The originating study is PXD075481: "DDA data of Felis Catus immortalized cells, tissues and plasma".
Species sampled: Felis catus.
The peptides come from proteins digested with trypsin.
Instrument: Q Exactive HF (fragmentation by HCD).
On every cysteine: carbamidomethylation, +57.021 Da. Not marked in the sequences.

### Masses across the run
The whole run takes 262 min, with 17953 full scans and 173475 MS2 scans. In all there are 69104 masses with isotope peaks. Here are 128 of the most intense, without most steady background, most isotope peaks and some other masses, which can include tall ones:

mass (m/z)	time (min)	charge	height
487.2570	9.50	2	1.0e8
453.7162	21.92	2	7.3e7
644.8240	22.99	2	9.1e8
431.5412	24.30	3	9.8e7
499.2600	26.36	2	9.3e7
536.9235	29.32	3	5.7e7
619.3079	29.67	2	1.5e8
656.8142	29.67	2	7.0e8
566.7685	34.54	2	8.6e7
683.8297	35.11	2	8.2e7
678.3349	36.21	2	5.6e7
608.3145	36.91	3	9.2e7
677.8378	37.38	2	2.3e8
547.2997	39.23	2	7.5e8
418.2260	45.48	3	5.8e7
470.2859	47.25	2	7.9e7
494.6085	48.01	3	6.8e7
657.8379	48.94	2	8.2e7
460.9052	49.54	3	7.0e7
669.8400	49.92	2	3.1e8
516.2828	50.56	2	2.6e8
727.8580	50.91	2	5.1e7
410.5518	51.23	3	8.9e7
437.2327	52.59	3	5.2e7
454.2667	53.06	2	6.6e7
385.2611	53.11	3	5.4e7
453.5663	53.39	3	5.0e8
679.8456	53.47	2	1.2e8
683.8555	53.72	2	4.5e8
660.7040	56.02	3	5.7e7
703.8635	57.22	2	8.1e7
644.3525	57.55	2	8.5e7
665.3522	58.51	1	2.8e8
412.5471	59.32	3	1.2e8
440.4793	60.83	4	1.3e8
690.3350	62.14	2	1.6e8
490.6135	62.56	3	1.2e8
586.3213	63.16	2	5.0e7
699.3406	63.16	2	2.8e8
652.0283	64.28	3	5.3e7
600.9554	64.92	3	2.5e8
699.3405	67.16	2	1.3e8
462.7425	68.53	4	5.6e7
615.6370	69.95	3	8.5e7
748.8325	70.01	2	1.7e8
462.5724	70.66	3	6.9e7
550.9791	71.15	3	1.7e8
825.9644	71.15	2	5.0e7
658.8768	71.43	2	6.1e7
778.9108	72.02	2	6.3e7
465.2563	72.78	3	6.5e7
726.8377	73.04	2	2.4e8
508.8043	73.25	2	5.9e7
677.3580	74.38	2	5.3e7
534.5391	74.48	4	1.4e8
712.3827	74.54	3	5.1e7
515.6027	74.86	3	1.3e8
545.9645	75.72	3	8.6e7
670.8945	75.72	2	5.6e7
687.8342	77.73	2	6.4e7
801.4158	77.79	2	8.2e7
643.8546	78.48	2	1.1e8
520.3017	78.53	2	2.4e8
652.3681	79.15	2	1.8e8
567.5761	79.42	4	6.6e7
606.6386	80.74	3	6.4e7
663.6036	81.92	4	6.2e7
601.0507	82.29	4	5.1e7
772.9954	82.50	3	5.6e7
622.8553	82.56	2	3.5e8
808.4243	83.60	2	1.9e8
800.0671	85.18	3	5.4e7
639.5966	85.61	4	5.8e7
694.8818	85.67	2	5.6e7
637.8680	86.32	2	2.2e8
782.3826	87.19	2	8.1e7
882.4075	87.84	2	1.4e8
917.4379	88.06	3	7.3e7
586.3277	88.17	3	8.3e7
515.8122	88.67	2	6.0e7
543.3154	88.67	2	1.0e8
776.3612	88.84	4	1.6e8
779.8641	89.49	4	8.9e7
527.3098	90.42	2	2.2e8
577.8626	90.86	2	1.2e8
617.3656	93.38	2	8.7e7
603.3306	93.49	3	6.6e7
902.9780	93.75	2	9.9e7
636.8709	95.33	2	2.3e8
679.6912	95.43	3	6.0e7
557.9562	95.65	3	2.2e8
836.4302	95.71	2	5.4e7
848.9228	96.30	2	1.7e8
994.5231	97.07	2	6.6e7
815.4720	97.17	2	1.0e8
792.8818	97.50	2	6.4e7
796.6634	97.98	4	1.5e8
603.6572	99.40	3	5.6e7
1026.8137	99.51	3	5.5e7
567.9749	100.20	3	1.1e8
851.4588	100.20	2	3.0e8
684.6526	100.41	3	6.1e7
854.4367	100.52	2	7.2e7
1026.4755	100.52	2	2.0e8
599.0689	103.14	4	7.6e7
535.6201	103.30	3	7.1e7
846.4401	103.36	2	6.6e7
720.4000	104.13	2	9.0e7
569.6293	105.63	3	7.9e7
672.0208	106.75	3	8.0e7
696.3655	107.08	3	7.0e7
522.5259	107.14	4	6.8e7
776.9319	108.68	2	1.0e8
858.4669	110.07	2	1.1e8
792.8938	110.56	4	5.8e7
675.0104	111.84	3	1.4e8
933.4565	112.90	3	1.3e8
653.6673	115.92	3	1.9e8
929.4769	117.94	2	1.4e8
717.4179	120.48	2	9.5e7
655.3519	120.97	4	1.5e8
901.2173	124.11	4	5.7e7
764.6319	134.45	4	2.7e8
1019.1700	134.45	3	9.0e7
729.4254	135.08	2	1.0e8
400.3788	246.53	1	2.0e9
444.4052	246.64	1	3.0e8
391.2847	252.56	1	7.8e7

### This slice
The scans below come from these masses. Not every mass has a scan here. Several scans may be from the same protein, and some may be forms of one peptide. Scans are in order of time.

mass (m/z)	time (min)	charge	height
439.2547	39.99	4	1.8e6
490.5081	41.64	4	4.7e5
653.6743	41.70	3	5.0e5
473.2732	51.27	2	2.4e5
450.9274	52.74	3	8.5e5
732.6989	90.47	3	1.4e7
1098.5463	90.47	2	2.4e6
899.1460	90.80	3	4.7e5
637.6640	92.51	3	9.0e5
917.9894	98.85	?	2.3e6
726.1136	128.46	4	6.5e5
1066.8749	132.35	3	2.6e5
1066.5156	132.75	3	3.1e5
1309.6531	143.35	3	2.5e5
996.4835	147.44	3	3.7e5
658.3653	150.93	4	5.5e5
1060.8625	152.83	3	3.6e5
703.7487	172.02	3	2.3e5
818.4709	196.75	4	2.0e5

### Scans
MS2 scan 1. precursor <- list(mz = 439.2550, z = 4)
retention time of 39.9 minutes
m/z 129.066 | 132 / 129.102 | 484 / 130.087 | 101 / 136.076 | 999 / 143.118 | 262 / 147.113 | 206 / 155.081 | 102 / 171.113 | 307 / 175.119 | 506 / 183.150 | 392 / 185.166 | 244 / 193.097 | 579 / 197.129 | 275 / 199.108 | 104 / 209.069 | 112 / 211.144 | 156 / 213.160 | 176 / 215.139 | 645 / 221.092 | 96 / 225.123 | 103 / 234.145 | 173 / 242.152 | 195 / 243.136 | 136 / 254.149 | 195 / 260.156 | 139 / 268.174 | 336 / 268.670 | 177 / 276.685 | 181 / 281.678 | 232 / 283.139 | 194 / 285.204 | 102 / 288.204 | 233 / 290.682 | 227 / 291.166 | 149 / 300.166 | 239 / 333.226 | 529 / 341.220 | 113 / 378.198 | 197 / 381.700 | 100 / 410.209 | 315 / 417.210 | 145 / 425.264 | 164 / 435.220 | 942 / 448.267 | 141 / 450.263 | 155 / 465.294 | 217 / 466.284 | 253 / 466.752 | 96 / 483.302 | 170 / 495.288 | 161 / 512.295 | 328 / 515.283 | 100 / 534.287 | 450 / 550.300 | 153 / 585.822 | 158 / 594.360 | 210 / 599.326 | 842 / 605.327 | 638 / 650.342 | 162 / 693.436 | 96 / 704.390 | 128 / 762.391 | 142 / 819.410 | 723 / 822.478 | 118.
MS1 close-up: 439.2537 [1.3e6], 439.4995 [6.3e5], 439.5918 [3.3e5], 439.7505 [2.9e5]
Sequences that fit:
  KRPTPLEIGYSSHLR (secure)
Protein: Piccolo presynaptic cytomatrix protein (PCLO, A0ABI7YPI8)
Identified fragments: 136.076 = imm Y, 143.118 = internal IG-CO, 171.113 = internal IG, 175.119 = y_1, 183.150 = internal PL-CO, 193.097 = internal GY-CO, 199.108 = internal PT, 211.144 = internal PL, 215.139 = internal LE-CO, 221.092 = internal GY, 225.123 = internal LE-H2O, 243.136 = internal LE, 268.174 = b_2-NH3, 281.678 = b_5-H2O^2+, 285.204 = b_2, 288.204 = y_2, 290.682 = b_5^2+, 300.166 = y_5^2+, 381.700 = y_6^2+, 410.209 = y_7^2+, 425.264 = y_3, 465.294 = b_4-H2O, 466.752 = y_8^2+, 483.302 = b_4, 512.295 = y_4, 599.326 = y_5, 693.436 = b_6, 762.391 = y_6, 819.410 = y_7, 822.478 = b_7
Probable co-eluting peptide: VLQATVVAVGSGSK (3+), giving 147.113 = y_1, 213.160 = b_2, 234.145 = y_2, 291.166 = y_3, 341.220 = b_3, 378.198 = y_4, 435.220 = y_5, 534.287 = y_6, 605.327 = y_7, 704.390 = y_8

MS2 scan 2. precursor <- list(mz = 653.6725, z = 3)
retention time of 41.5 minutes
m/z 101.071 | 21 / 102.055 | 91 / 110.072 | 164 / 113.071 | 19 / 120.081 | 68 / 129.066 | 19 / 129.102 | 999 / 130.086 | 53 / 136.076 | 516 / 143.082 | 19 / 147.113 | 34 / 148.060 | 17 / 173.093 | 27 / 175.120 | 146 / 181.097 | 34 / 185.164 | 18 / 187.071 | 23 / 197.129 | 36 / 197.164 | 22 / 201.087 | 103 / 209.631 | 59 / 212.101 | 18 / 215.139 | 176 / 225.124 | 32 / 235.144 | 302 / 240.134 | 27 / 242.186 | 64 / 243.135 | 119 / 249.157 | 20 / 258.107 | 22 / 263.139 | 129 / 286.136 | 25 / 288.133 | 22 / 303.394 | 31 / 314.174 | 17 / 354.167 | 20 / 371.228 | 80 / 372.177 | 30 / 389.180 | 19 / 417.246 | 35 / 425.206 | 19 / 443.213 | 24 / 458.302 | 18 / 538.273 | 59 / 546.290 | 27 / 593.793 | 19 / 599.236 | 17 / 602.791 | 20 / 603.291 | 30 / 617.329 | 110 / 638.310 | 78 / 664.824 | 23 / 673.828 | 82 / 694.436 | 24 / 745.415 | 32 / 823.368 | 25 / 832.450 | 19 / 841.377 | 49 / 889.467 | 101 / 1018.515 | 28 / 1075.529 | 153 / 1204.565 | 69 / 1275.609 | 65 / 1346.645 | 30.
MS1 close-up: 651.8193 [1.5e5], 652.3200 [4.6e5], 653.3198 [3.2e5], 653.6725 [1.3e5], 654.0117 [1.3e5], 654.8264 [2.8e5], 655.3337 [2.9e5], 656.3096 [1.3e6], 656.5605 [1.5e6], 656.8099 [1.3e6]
Sequences that fit:
  LKELEAAEGEGSKAELER (secure)
Protein: Hsp90 co-chaperone Cdc37 (CDC37, A0ABI8AJE7)
Identified fragments: 102.055 = imm E, 175.120 = y_1, 242.186 = b_2, 258.107 = internal AEG, 354.167 = internal ELE-H2O, 371.228 = b_3, 372.177 = internal ELE, 417.246 = y_3, 443.213 = internal ELEA, 538.273 = y_10^2+, 546.290 = y_4, 593.793 = y_11-H2O^2+, 602.791 = y_11^2+, 617.329 = y_5, 638.310 = y_12^2+, 664.824 = y_13-H2O^2+, 673.828 = y_13^2+, 745.415 = y_6, 832.450 = y_7, 889.467 = y_8, 1018.515 = y_9, 1075.529 = y_10, 1204.565 = y_11, 1275.609 = y_12, 1346.645 = y_13

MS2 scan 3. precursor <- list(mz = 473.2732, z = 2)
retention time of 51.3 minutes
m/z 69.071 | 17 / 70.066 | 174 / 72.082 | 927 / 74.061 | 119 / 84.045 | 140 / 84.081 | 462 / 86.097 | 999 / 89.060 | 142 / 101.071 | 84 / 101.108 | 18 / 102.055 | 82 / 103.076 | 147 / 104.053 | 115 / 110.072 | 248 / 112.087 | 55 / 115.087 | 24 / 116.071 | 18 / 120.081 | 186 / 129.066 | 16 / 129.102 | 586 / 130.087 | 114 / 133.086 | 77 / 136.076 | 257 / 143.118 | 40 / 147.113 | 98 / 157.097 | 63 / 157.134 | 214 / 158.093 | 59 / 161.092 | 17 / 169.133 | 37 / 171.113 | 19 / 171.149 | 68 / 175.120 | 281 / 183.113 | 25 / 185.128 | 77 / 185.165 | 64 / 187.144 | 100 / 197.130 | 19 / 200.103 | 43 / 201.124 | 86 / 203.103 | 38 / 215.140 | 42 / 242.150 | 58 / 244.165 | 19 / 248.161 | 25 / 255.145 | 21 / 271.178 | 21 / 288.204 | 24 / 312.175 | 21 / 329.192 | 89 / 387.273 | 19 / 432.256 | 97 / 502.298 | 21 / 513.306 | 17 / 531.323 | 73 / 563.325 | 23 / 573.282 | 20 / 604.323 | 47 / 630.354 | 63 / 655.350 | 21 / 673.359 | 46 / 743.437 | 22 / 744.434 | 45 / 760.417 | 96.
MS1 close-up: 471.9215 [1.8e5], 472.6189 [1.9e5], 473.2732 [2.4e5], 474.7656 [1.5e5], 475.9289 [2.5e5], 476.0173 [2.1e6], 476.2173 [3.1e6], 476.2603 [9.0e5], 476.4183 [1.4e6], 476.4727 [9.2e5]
Sequences that fit:
  TTIQDVLR (secure)
Protein: AP-2 complex subunit alpha (AP2A2, A0ABI7W4J1)
Identified fragments: 72.082 = imm V, 74.061 = a_1, 84.045 = imm Q-NH3, 86.097 = imm L/I, 101.071 = imm Q, 112.087 = imm R-NH3, 158.093 = y_1-NH3, 175.120 = y_1, 203.103 = b_2, 271.178 = y_2-NH3, 288.204 = y_2, 387.273 = y_3, 502.298 = y_4, 630.354 = y_5, 743.437 = y_6

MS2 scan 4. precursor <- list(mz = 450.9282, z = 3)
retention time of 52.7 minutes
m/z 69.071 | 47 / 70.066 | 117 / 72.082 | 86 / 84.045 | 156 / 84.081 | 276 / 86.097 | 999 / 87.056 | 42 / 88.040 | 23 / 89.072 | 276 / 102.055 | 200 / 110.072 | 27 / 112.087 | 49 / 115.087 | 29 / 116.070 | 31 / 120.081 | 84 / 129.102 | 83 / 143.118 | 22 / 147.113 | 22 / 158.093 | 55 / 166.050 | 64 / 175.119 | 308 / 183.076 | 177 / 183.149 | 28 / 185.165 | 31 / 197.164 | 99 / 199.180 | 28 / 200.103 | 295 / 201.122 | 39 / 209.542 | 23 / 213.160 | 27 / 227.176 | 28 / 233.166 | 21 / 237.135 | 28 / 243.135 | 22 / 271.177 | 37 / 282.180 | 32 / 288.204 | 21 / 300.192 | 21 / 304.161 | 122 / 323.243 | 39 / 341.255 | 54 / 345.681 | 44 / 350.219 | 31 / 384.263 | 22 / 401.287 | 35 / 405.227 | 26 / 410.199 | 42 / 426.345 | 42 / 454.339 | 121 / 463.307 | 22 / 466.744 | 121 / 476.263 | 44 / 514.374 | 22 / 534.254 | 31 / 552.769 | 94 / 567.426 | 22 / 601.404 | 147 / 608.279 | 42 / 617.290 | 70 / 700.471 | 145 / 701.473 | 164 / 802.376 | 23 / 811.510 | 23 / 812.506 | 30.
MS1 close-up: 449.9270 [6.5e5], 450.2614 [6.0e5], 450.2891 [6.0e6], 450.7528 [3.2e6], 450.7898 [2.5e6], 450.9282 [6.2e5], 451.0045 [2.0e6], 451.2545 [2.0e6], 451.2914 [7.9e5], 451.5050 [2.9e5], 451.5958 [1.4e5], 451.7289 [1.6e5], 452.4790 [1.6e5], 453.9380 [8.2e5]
Sequences that fit:
  VHILINNAAVMR (favoured)
Protein: Retinol dehydrogenase 13 (RDH13, A0ABI8ARG0), if the peptide is right
Identified fragments: 72.082 = imm V, 86.097 = imm L/I, 87.056 = imm N, 110.072 = imm H, 112.087 = imm R-NH3, 158.093 = y_1-NH3, 175.119 = y_1, 237.135 = b_2, 350.219 = b_3, 405.227 = y_3, 463.307 = b_4, 476.263 = y_4

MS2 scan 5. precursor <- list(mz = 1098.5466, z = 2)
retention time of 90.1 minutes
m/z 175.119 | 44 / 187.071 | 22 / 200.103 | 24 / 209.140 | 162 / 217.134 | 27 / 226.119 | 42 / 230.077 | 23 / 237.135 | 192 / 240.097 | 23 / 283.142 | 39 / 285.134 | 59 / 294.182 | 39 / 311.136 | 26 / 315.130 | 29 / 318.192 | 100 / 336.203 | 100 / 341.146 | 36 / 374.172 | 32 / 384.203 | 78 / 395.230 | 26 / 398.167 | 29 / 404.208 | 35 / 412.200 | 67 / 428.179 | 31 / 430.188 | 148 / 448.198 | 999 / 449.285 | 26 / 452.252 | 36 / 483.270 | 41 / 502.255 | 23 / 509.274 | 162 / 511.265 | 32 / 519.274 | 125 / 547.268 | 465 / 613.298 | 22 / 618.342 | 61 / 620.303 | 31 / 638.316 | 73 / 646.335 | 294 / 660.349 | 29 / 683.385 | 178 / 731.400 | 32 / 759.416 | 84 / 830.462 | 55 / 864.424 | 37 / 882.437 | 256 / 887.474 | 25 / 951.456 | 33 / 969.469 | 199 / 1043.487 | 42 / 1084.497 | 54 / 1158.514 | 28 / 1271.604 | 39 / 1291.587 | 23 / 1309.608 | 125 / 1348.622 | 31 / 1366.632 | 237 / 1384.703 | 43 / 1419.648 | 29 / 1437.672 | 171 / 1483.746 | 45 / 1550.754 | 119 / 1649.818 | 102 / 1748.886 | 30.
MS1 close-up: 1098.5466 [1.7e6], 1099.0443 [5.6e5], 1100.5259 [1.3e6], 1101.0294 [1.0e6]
Sequences that fit:
  YFHVVIAGPQDSPFEGGTFK (secure)
Protein: Ubiquitin conjugating enzyme E2 N (UBE2N, A0ABI7ZMK5)
Identified fragments: 187.071 = internal EG, 209.140 = internal HV-CO, 226.119 = internal PQ, 237.135 = internal HV, 283.142 = a_2, 285.134 = internal FH, 294.182 = y_2, 336.203 = internal HVV, 341.146 = internal PQD, 374.172 = internal PFE, 384.203 = internal FHV, 395.230 = y_3, 398.167 = internal GPQD, 428.179 = internal PQDS, 430.188 = b_3-H2O, 448.198 = b_3, 449.285 = internal HVVI, 452.252 = y_4, 483.270 = internal FHVV, 509.274 = y_5, 519.274 = a_4, 547.268 = b_4, 618.342 = a_5, 620.303 = y_6-H2O, 638.316 = y_6, 646.335 = b_5, 759.416 = b_6, 830.462 = b_7, 864.424 = y_8-H2O, 882.437 = y_8, 887.474 = b_8, 951.456 = y_9-H2O, 969.469 = y_9, 1084.497 = y_10, 1291.587 = y_12-H2O, 1309.608 = y_12, 1348.622 = y_13-H2O, 1366.632 = y_13, 1419.648 = y_14-H2O, 1437.672 = y_14, 1550.754 = y_15, 1649.818 = y_16, 1748.886 = y_17

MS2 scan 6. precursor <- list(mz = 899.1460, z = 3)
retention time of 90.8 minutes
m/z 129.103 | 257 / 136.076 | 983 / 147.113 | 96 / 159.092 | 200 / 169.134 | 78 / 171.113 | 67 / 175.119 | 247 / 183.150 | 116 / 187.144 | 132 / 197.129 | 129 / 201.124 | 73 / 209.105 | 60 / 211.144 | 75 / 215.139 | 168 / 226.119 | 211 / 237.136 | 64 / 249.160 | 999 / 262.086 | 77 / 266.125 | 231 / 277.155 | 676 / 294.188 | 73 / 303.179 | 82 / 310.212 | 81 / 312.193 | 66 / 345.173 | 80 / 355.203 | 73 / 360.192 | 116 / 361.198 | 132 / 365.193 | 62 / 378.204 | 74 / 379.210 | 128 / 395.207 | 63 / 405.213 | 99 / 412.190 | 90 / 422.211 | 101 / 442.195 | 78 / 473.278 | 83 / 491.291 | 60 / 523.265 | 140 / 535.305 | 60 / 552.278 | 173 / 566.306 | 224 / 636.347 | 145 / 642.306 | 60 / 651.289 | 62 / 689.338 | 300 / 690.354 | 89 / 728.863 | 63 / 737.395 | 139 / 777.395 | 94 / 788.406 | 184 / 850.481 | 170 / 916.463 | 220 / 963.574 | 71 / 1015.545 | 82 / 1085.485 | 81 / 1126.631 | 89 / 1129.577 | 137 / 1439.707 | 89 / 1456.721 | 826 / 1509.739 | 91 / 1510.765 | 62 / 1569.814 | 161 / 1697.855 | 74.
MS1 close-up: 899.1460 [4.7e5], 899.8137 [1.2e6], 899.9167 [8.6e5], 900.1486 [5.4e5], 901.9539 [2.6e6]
Sequences that fit:
  IYITLTGVHQIPTENVQVHFTER (probable)
Protein: Calcyclin-binding protein (CACYBP, A0ABI7WHB6)
Identified fragments: 136.076 = imm Y, 175.119 = y_1, 183.150 = internal IP-CO, 187.144 = internal IT-CO, 197.129 = internal IT-H2O, 211.144 = internal IP, 215.139 = internal IT, 237.136 = internal VH, 249.160 = a_2, 266.125 = internal HQ, 277.155 = b_2, 312.193 = internal IPT, 345.173 = y_5^2+, 360.192 = internal YIT-H2O, 365.193 = internal VHQ, 378.204 = internal YIT, 379.210 = internal HQI, 395.207 = internal TGVH, 405.213 = y_3, 442.195 = internal PTEN, 473.278 = b_4-H2O, 491.291 = b_4, 552.278 = y_4, 689.338 = y_5, 728.863 = y_12^2+, 788.406 = y_6, 916.463 = y_7, 1126.631 = b_10, 1129.577 = y_9, 1439.707 = y_12-NH3, 1456.721 = y_12, 1569.814 = y_13, 1697.855 = y_14

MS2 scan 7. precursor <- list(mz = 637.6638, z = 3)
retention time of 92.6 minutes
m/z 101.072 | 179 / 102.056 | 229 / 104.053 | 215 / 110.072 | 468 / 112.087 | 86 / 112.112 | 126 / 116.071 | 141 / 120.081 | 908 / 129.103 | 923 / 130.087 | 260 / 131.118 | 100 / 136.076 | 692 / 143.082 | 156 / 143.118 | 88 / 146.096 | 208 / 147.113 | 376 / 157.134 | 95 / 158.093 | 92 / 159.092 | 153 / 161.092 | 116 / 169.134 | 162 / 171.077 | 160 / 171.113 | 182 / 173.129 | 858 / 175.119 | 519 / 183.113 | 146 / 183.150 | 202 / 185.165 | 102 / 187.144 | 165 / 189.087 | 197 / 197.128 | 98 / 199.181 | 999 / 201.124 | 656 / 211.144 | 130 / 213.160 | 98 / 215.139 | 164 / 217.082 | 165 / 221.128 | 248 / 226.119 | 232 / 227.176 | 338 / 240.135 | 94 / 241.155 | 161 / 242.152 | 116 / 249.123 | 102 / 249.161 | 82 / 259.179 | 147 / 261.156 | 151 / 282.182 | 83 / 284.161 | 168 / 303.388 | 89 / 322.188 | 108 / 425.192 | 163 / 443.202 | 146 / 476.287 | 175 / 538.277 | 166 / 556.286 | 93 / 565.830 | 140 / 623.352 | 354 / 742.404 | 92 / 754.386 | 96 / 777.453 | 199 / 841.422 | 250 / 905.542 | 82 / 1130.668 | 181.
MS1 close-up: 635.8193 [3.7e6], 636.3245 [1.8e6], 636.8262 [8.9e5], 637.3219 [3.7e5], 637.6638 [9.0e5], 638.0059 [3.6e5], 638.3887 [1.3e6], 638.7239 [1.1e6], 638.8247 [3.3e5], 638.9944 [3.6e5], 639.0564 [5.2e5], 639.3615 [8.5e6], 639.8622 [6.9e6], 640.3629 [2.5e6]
Sequences that fit:
  LILSTDTLEEFKEMNK (uncertain)
Protein: Mitochondrial nucleoid factor 1 (UQCC2, A0ABI7YS05), if the peptide is right
Identified fragments: 102.056 = imm E, 104.053 = imm M, 120.081 = imm F, 129.103 = y_1-H2O, 130.087 = y_1-NH3, 147.113 = y_1, 199.181 = a_2, 227.176 = b_2, 261.156 = y_2

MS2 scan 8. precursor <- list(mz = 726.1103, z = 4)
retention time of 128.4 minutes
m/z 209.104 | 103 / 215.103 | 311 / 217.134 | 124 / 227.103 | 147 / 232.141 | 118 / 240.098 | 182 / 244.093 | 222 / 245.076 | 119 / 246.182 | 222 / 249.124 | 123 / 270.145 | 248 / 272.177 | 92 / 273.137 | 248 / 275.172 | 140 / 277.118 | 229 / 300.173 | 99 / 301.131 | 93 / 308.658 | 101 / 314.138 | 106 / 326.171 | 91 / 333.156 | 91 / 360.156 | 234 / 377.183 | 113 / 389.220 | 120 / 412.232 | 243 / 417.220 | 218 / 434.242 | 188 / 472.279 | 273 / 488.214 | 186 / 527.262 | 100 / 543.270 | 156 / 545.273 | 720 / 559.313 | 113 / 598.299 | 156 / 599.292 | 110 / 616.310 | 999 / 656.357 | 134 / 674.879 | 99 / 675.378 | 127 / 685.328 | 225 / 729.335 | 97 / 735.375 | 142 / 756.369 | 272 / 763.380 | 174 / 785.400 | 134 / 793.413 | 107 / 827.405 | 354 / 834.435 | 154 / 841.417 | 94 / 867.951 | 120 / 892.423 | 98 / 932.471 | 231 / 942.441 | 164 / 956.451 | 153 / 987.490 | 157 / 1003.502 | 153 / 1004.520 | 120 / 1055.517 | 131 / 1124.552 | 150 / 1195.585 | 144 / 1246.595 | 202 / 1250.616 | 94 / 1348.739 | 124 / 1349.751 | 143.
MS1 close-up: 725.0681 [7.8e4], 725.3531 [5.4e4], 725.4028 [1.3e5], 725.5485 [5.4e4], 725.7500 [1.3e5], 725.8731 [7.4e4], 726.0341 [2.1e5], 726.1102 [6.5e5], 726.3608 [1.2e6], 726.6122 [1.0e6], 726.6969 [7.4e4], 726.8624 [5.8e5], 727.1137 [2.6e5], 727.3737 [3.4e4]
Sequences that fit:
  VDEFVTHNLPFDQINEAFELMHAGK (probable)
Protein: S-(hydroxymethyl)glutathione dehydrogenase (ADH5, A0ABI7ZZ88)
Identified fragments: 215.103 = b_2, 275.172 = y_3, 360.156 = internal PFD, 412.232 = y_4, 488.214 = internal PFDQ, 543.270 = y_5, 656.357 = y_6, 735.375 = y_13-H2O^2+, 785.400 = y_7, 932.471 = y_8, 942.441 = b_8, 1003.502 = y_9, 1055.517 = b_9, 1246.595 = y_11
Probable co-eluting peptide: AGYTDKVVIGMDVAASEFFR (3+), giving 598.299 = y_4, 685.328 = y_5, 756.369 = y_6, 827.405 = y_7, 834.435 = b_8, 1250.616 = b_12

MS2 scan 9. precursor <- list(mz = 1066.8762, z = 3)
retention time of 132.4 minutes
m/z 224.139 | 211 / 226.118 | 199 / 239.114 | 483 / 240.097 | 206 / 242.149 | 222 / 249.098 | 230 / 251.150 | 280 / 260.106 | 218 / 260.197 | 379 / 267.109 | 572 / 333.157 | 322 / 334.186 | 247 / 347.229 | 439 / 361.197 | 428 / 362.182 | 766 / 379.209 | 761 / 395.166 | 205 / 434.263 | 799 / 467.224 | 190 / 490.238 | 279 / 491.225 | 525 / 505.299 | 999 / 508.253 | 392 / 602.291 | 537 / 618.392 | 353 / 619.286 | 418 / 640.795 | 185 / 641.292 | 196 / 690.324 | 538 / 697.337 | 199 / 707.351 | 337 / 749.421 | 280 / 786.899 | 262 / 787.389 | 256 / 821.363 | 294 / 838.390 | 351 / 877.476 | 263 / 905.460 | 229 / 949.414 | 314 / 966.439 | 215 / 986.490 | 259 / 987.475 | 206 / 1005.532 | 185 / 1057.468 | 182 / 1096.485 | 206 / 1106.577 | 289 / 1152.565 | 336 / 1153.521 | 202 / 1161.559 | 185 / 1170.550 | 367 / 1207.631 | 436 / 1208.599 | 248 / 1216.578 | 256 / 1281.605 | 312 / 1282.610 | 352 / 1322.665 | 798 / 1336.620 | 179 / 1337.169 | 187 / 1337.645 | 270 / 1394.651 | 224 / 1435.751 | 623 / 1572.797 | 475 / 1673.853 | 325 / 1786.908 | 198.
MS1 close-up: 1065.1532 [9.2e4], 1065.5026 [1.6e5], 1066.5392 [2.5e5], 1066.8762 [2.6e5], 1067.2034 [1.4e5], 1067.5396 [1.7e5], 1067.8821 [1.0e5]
Sequences that fit:
  QLHEQAMQFGQLLTHLDTTQQMIASSLK selected as M+1 (favoured)
  QLHEQAMQFGQ(deam)LLTHLDTTQQMIASSLK (outside chance)
Protein: Dynactin subunit 2 (DCTN2, A0ABI7YXV2)
Identified fragments, assuming the first: 224.139 = b_2-H2O, 239.114 = internal TH, 242.149 = b_2, 249.098 = internal HE-H2O, 251.150 = internal LH, 260.106 = internal MQ, 260.197 = y_2, 267.109 = internal HE, 333.157 = internal QFG, 347.229 = y_3, 361.197 = b_3-H2O, 362.182 = b_3-NH3, 379.209 = b_3, 395.166 = internal HEQ, 434.263 = y_4, 467.224 = internal THLD, 490.238 = b_4-H2O, 491.225 = b_4-NH3, 505.299 = y_5, 508.253 = b_4, 618.392 = y_6, 619.286 = b_5-NH3, 640.795 = b_11-H2O^2+, 641.292 = b_11-NH3^2+, 690.324 = b_6-NH3, 697.337 = b_12-H2O^2+, 707.351 = b_6, 749.421 = y_7, 786.899 = y_14^2+, 821.363 = b_7-NH3, 838.390 = b_7, 877.476 = y_8, 949.414 = b_8-NH3, 966.439 = b_8, 987.475 = b_17-NH3^2+, 1005.532 = y_9, 1096.485 = b_9-NH3, 1106.577 = y_10, 1152.565 = b_20-NH3^2+, 1153.521 = b_10-NH3, 1170.550 = b_10, 1207.631 = y_11, 1216.578 = b_21-NH3^2+, 1281.605 = b_22-H2O^2+, 1322.665 = y_12, 1337.169 = y_24-NH3^2+, 1394.651 = b_12-NH3, 1435.751 = y_13, 1572.797 = y_14, 1673.853 = y_15, 1786.908 = y_16

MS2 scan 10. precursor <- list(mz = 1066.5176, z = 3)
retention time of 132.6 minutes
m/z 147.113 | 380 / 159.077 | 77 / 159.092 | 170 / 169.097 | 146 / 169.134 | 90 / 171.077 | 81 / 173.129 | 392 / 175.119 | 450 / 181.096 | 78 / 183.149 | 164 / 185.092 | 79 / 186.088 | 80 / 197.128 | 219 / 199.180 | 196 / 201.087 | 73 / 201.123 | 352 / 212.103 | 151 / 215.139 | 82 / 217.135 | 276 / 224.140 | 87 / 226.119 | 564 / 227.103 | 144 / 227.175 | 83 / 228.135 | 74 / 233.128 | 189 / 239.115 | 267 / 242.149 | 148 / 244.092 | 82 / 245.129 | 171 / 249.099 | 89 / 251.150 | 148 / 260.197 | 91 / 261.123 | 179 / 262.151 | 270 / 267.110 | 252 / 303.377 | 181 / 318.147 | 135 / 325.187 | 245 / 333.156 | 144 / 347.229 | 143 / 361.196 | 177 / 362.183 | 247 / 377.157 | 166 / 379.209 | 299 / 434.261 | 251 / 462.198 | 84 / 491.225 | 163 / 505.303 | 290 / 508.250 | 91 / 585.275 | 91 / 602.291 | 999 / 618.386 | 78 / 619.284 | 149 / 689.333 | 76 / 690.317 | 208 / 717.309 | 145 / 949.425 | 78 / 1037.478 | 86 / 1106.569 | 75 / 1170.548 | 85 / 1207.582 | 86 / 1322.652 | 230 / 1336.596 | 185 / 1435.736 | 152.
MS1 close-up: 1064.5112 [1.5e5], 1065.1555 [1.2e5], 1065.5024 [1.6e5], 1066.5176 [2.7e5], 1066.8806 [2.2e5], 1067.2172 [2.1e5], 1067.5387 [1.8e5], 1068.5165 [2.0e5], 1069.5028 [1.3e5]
Sequences that fit:
  QLHEQAMQFGQLLTHLDTTQQMIASSLK (probable)
Protein: Dynactin subunit 2 (DCTN2, A0ABI7YXV2)
Identified fragments: 147.113 = y_1, 224.140 = b_2-H2O, 242.149 = b_2, 260.197 = y_2, 333.156 = internal QFG, 347.229 = y_3, 361.196 = b_3-H2O, 362.183 = b_3-NH3, 379.209 = b_3, 434.261 = y_4, 491.225 = b_4-NH3, 505.303 = y_5, 508.250 = b_4, 618.386 = y_6, 619.284 = b_5-NH3, 689.333 = b_6-H2O, 690.317 = b_6-NH3, 949.425 = b_8-NH3, 1106.569 = y_10, 1170.548 = b_10, 1322.652 = y_12, 1435.736 = y_13

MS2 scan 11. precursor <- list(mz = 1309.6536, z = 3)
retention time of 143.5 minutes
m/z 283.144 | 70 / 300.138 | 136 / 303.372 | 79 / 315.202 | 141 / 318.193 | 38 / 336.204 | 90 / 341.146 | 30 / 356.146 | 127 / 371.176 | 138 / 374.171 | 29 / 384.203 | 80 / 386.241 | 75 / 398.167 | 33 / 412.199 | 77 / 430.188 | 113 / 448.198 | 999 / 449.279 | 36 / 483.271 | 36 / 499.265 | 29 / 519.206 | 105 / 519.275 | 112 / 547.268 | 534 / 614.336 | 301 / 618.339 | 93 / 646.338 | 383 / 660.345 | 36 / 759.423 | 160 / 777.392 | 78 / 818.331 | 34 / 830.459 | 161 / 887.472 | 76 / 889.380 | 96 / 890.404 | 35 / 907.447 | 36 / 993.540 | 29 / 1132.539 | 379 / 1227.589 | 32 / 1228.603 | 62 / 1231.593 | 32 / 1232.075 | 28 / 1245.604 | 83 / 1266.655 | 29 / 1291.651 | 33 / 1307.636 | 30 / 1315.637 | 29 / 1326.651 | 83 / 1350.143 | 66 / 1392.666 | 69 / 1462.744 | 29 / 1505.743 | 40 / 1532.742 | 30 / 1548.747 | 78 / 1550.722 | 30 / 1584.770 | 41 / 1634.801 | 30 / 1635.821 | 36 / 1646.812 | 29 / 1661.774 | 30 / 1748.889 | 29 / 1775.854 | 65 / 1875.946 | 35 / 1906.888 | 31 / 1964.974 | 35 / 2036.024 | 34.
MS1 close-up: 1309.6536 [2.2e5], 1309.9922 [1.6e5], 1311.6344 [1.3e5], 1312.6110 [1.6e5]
Sequences that fit:
  YFHVVIAGPQ(deam)DSPFEGGTFKLELFLPEEYPMAAPK selected as M+1 (probable)
Protein: Ubiquitin conjugating enzyme E2 N (UBE2N, A0ABI7ZMK5)
Identified fragments: 283.144 = a_2, 300.138 = internal PMA, 315.202 = y_3, 336.204 = internal HVV, 356.146 = internal PEE, 371.176 = internal PMAA, 374.171 = internal PFE, 384.203 = internal FHV, 386.241 = y_4, 430.188 = b_3-H2O, 448.198 = b_3, 483.271 = internal FHVV, 519.206 = internal PEEY, 519.275 = a_4, 547.268 = b_4, 614.336 = y_6, 618.339 = a_5, 646.338 = b_5, 759.423 = b_6, 777.392 = y_7, 830.459 = b_7, 887.472 = b_8, 1132.539 = y_10, 1227.589 = y_11-H2O, 1228.603 = b_11, 1245.604 = y_11, 1315.637 = b_12, 1392.666 = y_12, 1505.743 = y_13, 1548.747 = y_28^2+, 1634.801 = y_14

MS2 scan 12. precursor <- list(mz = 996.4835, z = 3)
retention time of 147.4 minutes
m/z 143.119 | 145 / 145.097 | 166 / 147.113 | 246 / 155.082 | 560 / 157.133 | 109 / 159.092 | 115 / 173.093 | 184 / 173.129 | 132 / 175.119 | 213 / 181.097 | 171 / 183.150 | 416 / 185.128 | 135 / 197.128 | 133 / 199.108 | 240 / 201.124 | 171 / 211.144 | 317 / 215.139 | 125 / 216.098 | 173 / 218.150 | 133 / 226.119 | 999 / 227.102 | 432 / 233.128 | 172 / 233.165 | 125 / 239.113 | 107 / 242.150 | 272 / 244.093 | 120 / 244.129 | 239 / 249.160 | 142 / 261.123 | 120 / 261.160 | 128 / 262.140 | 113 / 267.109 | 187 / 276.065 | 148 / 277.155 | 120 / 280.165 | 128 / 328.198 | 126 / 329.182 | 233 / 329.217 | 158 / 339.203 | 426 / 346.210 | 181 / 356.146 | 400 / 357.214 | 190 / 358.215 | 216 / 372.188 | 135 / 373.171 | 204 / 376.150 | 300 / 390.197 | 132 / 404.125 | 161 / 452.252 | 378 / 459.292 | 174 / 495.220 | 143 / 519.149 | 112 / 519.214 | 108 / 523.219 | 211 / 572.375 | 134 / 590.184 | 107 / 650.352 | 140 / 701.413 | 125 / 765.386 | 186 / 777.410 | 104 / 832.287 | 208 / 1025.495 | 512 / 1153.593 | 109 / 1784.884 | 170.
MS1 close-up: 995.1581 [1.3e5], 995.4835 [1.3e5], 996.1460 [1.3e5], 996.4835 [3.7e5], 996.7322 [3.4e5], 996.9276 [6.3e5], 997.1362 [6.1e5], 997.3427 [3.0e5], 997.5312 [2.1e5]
Sequences that fit:
  CDQDAQNPLSAGLQGASLMETVELLQAK (probable)
Protein: Dynactin subunit 2 (DCTN2, A0ABI7YXV2)
Identified fragments: 147.113 = y_1, 201.124 = y_2-NH3, 218.150 = y_2, 276.065 = b_2, 328.198 = y_3-H2O, 329.182 = y_3-NH3, 346.210 = y_3, 404.125 = b_3, 459.292 = y_4, 519.149 = b_4, 572.375 = y_5, 590.184 = b_5, 701.413 = y_6, 832.287 = b_7

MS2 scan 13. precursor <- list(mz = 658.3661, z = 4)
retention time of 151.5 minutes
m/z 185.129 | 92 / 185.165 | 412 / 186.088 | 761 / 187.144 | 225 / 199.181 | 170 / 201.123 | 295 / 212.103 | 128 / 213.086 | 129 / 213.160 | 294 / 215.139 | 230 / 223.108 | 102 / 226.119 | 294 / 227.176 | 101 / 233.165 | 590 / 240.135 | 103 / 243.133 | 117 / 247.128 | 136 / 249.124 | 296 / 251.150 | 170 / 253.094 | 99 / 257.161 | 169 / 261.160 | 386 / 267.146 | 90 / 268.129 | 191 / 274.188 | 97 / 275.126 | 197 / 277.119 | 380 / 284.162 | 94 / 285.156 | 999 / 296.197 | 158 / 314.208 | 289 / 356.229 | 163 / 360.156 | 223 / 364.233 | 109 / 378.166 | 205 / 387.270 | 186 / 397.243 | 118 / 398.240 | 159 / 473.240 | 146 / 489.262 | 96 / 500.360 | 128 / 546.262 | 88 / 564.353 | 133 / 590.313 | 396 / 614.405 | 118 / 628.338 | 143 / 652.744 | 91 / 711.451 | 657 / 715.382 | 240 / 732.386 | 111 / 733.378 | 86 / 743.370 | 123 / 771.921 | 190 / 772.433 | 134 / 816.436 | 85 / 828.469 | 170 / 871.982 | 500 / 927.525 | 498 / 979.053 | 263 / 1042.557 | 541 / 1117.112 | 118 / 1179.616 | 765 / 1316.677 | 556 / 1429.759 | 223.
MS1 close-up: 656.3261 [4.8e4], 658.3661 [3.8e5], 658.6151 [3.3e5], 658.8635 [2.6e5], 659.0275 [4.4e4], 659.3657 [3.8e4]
Sequences that fit:
  NAVLFETISLIIHHDSEPNLLVR (secure)
Protein: AP-2 complex subunit alpha (AP2A2, A0ABI7W4J1)
Identified fragments: 185.165 = internal VL-CO, 186.088 = b_2, 187.144 = internal TI-CO, 199.181 = internal LI-CO, 201.123 = internal IS, 212.103 = internal PN, 213.160 = internal VL, 215.139 = internal TI, 227.176 = internal LI, 233.165 = internal LF-CO, 249.124 = internal FE-CO, 251.150 = internal IH, 253.094 = internal HD, 257.161 = a_3, 261.160 = internal LF, 267.146 = b_3-H2O, 268.129 = b_3-NH3, 274.188 = y_2, 275.126 = internal HH, 277.119 = internal FE, 285.156 = b_3, 296.197 = internal ISL-H2O, 314.208 = internal ISL, 356.229 = y_6^2+, 360.156 = internal FET-H2O, 364.233 = internal IIH, 378.166 = internal FET, 387.270 = y_3, 398.240 = b_4, 500.360 = y_4, 590.313 = y_10^2+, 614.405 = y_5, 711.451 = y_6, 715.382 = y_12^2+, 771.921 = y_13^2+, 828.469 = y_14^2+, 871.982 = y_15^2+, 927.525 = y_8, 979.053 = y_17^2+, 1042.557 = y_9, 1117.112 = y_19^2+, 1179.616 = y_10, 1316.677 = y_11, 1429.759 = y_12

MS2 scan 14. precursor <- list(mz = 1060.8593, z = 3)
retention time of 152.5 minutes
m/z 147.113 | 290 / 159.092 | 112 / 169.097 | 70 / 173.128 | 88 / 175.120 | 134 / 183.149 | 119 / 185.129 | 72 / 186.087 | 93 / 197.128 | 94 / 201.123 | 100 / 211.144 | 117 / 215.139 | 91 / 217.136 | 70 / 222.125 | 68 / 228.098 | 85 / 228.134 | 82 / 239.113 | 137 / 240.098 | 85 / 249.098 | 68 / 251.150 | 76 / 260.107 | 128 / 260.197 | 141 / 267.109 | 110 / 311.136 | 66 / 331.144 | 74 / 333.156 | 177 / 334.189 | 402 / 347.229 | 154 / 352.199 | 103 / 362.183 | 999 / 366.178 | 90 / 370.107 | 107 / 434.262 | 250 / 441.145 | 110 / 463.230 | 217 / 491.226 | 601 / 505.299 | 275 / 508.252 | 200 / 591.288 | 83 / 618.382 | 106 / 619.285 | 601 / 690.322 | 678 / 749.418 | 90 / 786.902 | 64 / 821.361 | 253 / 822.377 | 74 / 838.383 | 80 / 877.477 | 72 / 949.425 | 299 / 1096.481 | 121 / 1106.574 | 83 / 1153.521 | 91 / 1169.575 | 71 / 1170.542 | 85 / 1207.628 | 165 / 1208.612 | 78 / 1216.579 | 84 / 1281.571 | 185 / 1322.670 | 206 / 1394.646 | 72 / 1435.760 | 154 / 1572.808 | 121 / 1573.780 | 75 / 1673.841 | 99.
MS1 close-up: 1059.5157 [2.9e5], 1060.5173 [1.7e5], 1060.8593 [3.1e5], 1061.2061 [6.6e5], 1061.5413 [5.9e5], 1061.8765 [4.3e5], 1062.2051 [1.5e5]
Relative to scan 10, this peptide measures about 16.97 Da lighter. Shared peaks include scan 10's y_2, y_3, y_4, y_5, y_6, y_10, y_12 and y_13.
Sequences that fit:
  (pyro)-QLHEQAMQFGQLLTHLDTTQQMIASSLK (secure)
Protein: Dynactin subunit 2 (DCTN2, A0ABI7YXV2)
Identified fragments: 147.113 = y_1, 173.128 = internal SL-CO, 185.129 = internal IA, 186.087 = internal GQ, 197.128 = a_2, 201.123 = internal SL, 215.139 = internal LT, 239.113 = internal TH, 249.098 = internal HE-H2O, 251.150 = internal LH, 260.107 = internal MQ, 260.197 = y_2, 267.109 = internal HE, 331.144 = internal QAM, 333.156 = internal QFG, 334.189 = a_3, 347.229 = y_3, 352.199 = internal LTH, 362.183 = b_3, 366.178 = internal HLD, 434.262 = y_4, 463.230 = a_4, 491.226 = b_4, 505.299 = y_5, 508.252 = internal LHEQ, 591.288 = a_5, 618.382 = y_6, 619.285 = b_5, 690.322 = b_6, 749.418 = y_7, 786.902 = y_14^2+, 821.361 = b_7, 877.477 = y_8, 949.425 = b_8, 1096.481 = b_9, 1106.574 = y_10, 1153.521 = b_10, 1207.628 = y_11, 1216.579 = b_21^2+, 1281.571 = b_11, 1322.670 = y_12, 1394.646 = b_12, 1435.760 = y_13, 1572.808 = y_14, 1673.841 = y_15

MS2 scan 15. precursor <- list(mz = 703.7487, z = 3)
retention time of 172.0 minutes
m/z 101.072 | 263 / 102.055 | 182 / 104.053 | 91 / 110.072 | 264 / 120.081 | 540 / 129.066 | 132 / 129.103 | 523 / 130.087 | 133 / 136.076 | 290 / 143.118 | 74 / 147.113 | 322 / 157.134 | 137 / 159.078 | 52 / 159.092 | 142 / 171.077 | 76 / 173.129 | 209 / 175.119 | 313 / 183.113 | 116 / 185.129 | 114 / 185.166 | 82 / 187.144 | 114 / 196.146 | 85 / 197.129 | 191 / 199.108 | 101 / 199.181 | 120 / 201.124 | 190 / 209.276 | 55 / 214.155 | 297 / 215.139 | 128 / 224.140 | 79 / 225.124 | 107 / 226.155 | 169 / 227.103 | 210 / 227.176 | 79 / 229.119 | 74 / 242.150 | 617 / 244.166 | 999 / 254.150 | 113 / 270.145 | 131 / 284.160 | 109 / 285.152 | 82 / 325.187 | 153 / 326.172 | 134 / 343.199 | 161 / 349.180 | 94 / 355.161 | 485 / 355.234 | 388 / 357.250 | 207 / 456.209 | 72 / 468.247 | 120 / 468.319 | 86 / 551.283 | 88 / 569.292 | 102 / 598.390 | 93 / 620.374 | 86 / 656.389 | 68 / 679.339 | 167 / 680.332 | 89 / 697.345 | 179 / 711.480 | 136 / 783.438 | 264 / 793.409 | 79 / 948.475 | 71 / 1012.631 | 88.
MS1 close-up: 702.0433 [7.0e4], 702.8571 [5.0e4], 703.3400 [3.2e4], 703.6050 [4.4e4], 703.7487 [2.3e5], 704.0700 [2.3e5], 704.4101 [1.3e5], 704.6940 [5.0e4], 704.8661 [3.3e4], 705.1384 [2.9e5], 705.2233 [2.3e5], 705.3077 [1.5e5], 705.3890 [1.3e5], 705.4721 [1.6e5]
Sequences that fit:
  QLTPEQLSSLSTLLQLLPK (secure)
Protein: Protein tyrosine phosphatase receptor type N (PTPRN, A0ABI7ZVX2)
Identified fragments: 101.072 = a_1, 102.055 = imm E, 129.103 = y_1-H2O, 130.087 = y_1-NH3, 147.113 = y_1, 214.155 = a_2, 224.140 = b_2-H2O, 225.124 = b_2-NH3, 226.155 = y_2-H2O, 242.150 = b_2, 244.166 = y_2, 325.187 = b_3-H2O, 326.172 = b_3-NH3, 343.199 = b_3, 355.161 = internal PEQ, 355.234 = internal LLQ, 357.250 = y_3, 456.209 = internal TPEQ, 468.247 = internal PEQL, 468.319 = internal LLQL, 551.283 = b_5-H2O, 569.292 = b_5, 598.390 = y_5, 679.339 = b_6-H2O, 680.332 = b_6-NH3, 697.345 = b_6, 711.480 = y_6, 793.409 = b_7-NH3, 1012.631 = y_9

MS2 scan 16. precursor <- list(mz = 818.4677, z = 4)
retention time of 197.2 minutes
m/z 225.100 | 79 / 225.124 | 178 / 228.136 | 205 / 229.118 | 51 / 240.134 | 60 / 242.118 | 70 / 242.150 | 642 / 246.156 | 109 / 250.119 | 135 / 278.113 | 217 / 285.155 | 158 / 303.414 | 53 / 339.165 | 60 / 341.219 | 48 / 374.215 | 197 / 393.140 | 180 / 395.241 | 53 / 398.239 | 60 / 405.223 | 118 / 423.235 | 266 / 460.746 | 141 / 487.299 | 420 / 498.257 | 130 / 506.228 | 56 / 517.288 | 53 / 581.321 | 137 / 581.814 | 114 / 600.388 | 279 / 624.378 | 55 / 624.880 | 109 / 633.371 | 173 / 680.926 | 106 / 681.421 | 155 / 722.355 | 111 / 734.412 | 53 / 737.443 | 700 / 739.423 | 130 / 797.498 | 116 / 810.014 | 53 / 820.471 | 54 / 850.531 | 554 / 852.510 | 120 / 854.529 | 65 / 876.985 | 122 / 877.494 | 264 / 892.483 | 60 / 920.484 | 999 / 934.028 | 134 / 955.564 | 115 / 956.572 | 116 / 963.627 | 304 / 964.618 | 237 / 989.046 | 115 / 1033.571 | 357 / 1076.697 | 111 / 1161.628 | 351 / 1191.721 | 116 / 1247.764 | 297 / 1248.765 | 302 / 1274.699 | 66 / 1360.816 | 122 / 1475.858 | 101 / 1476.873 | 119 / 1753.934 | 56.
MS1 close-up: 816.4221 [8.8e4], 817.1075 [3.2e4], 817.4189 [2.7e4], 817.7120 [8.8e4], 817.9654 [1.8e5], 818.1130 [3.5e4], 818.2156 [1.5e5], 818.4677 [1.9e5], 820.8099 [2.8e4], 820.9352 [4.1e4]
Sequences that fit:
  VVSHPITGEIQLQINYDLGN(deam)LIIHILQAR selected as M+2 (uncertain)
  VVSHPITGEIQLQIN(deam)YDLGNLIIHILQAR selected as M+2 (outside chance)
  VVSHPITGEIQLQINYDLGNLIIHILQAR selected as M+3 (outside chance)
Protein: Piccolo presynaptic cytomatrix protein (PCLO, A0ABI7YPI8)
Identified fragments, assuming the first: 225.100 = internal SH, 228.136 = internal IN, 229.118 = internal DL, 242.150 = internal IQ, 246.156 = y_2, 250.119 = internal NY-CO, 278.113 = internal NY, 374.215 = y_3, 393.140 = internal NYD, 395.241 = a_4, 405.223 = b_4-H2O, 423.235 = b_4, 460.746 = b_9^2+, 487.299 = y_4, 498.257 = internal PITGE, 506.228 = internal INYD, 517.288 = b_10^2+, 581.321 = b_11^2+, 600.388 = y_5, 624.880 = y_11^2+, 633.371 = b_6, 681.421 = y_12^2+, 734.412 = b_7, 737.443 = y_6, 820.471 = y_14^2+, 850.531 = y_7, 877.494 = y_15^2+, 920.484 = b_9, 934.028 = y_16^2+, 963.627 = y_8, 989.046 = y_17-H2O^2+, 1033.571 = b_10, 1076.697 = y_9, 1161.628 = b_11, 1191.721 = y_10, 1248.765 = y_11, 1274.699 = b_12, 1476.873 = y_13, 1753.934 = y_15

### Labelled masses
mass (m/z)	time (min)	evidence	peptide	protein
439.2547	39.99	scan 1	KRPTPLEIGYSSHLR	PCLO
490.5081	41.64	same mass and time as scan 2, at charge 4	LKELEAAEGEGSKAELER	CDC37
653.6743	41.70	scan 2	LKELEAAEGEGSKAELER	CDC37
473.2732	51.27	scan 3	TTIQDVLR	AP2A2
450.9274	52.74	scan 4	VHILINNAAVMR (uncertain)	RDH13, if the peptide is right
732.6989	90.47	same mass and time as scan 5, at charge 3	YFHVVIAGPQDSPFEGGTFK	UBE2N
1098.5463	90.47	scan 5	YFHVVIAGPQDSPFEGGTFK	UBE2N
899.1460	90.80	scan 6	IYITLTGVHQIPTENVQVHFTER	CACYBP
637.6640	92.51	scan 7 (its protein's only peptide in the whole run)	LILSTDTLEEFKEMNK (uncertain)	UQCC2, if the peptide is right (rests on one peptide)
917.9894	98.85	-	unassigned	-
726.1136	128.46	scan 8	VDEFVTHNLPFDQINEAFELMHAGK	ADH5
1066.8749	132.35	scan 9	QLHEQAMQFGQLLTHLDTTQQMIASSLK selected as M+1 (uncertain)	DCTN2
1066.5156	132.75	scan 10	QLHEQAMQFGQLLTHLDTTQQMIASSLK	DCTN2
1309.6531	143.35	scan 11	YFHVVIAGPQ(deam)DSPFEGGTFKLELFLPEEYPMAAPK selected as M+1	UBE2N
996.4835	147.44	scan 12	CDQDAQNPLSAGLQGASLMETVELLQAK	DCTN2
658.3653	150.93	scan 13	NAVLFETISLIIHHDSEPNLLVR	AP2A2
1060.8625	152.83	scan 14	(pyro)-QLHEQAMQFGQLLTHLDTTQQMIASSLK	DCTN2
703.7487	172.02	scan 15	QLTPEQLSSLSTLLQLLPK	PTPRN
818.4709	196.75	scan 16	VVSHPITGEIQLQINYDLGN(deam)LIIHILQAR selected as M+2 (uncertain)	PCLO

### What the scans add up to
- Scans 1 and 16: 2 peptides of Piccolo presynaptic cytomatrix protein (PCLO, A0ABI7YPI8). These scans cover residues 3602-3616 and 4700-4728 of its 5214 residues.
- Scans 3 and 13: 2 peptides of AP-2 complex subunit alpha (AP2A2, A0ABI7W4J1). These scans cover residues 306-328 and 556-563 of its 941 residues.
- Scans 5 and 11: 2 peptides of Ubiquitin conjugating enzyme E2 N (UBE2N, A0ABI7ZMK5). These scans cover residues 44-78 of its 162 residues.
- Scans 9, 10, 12 and 14: 2 peptides of Dynactin subunit 2 (DCTN2, A0ABI7YXV2). These scans cover residues 244-271 and 342-369 of its 441 residues.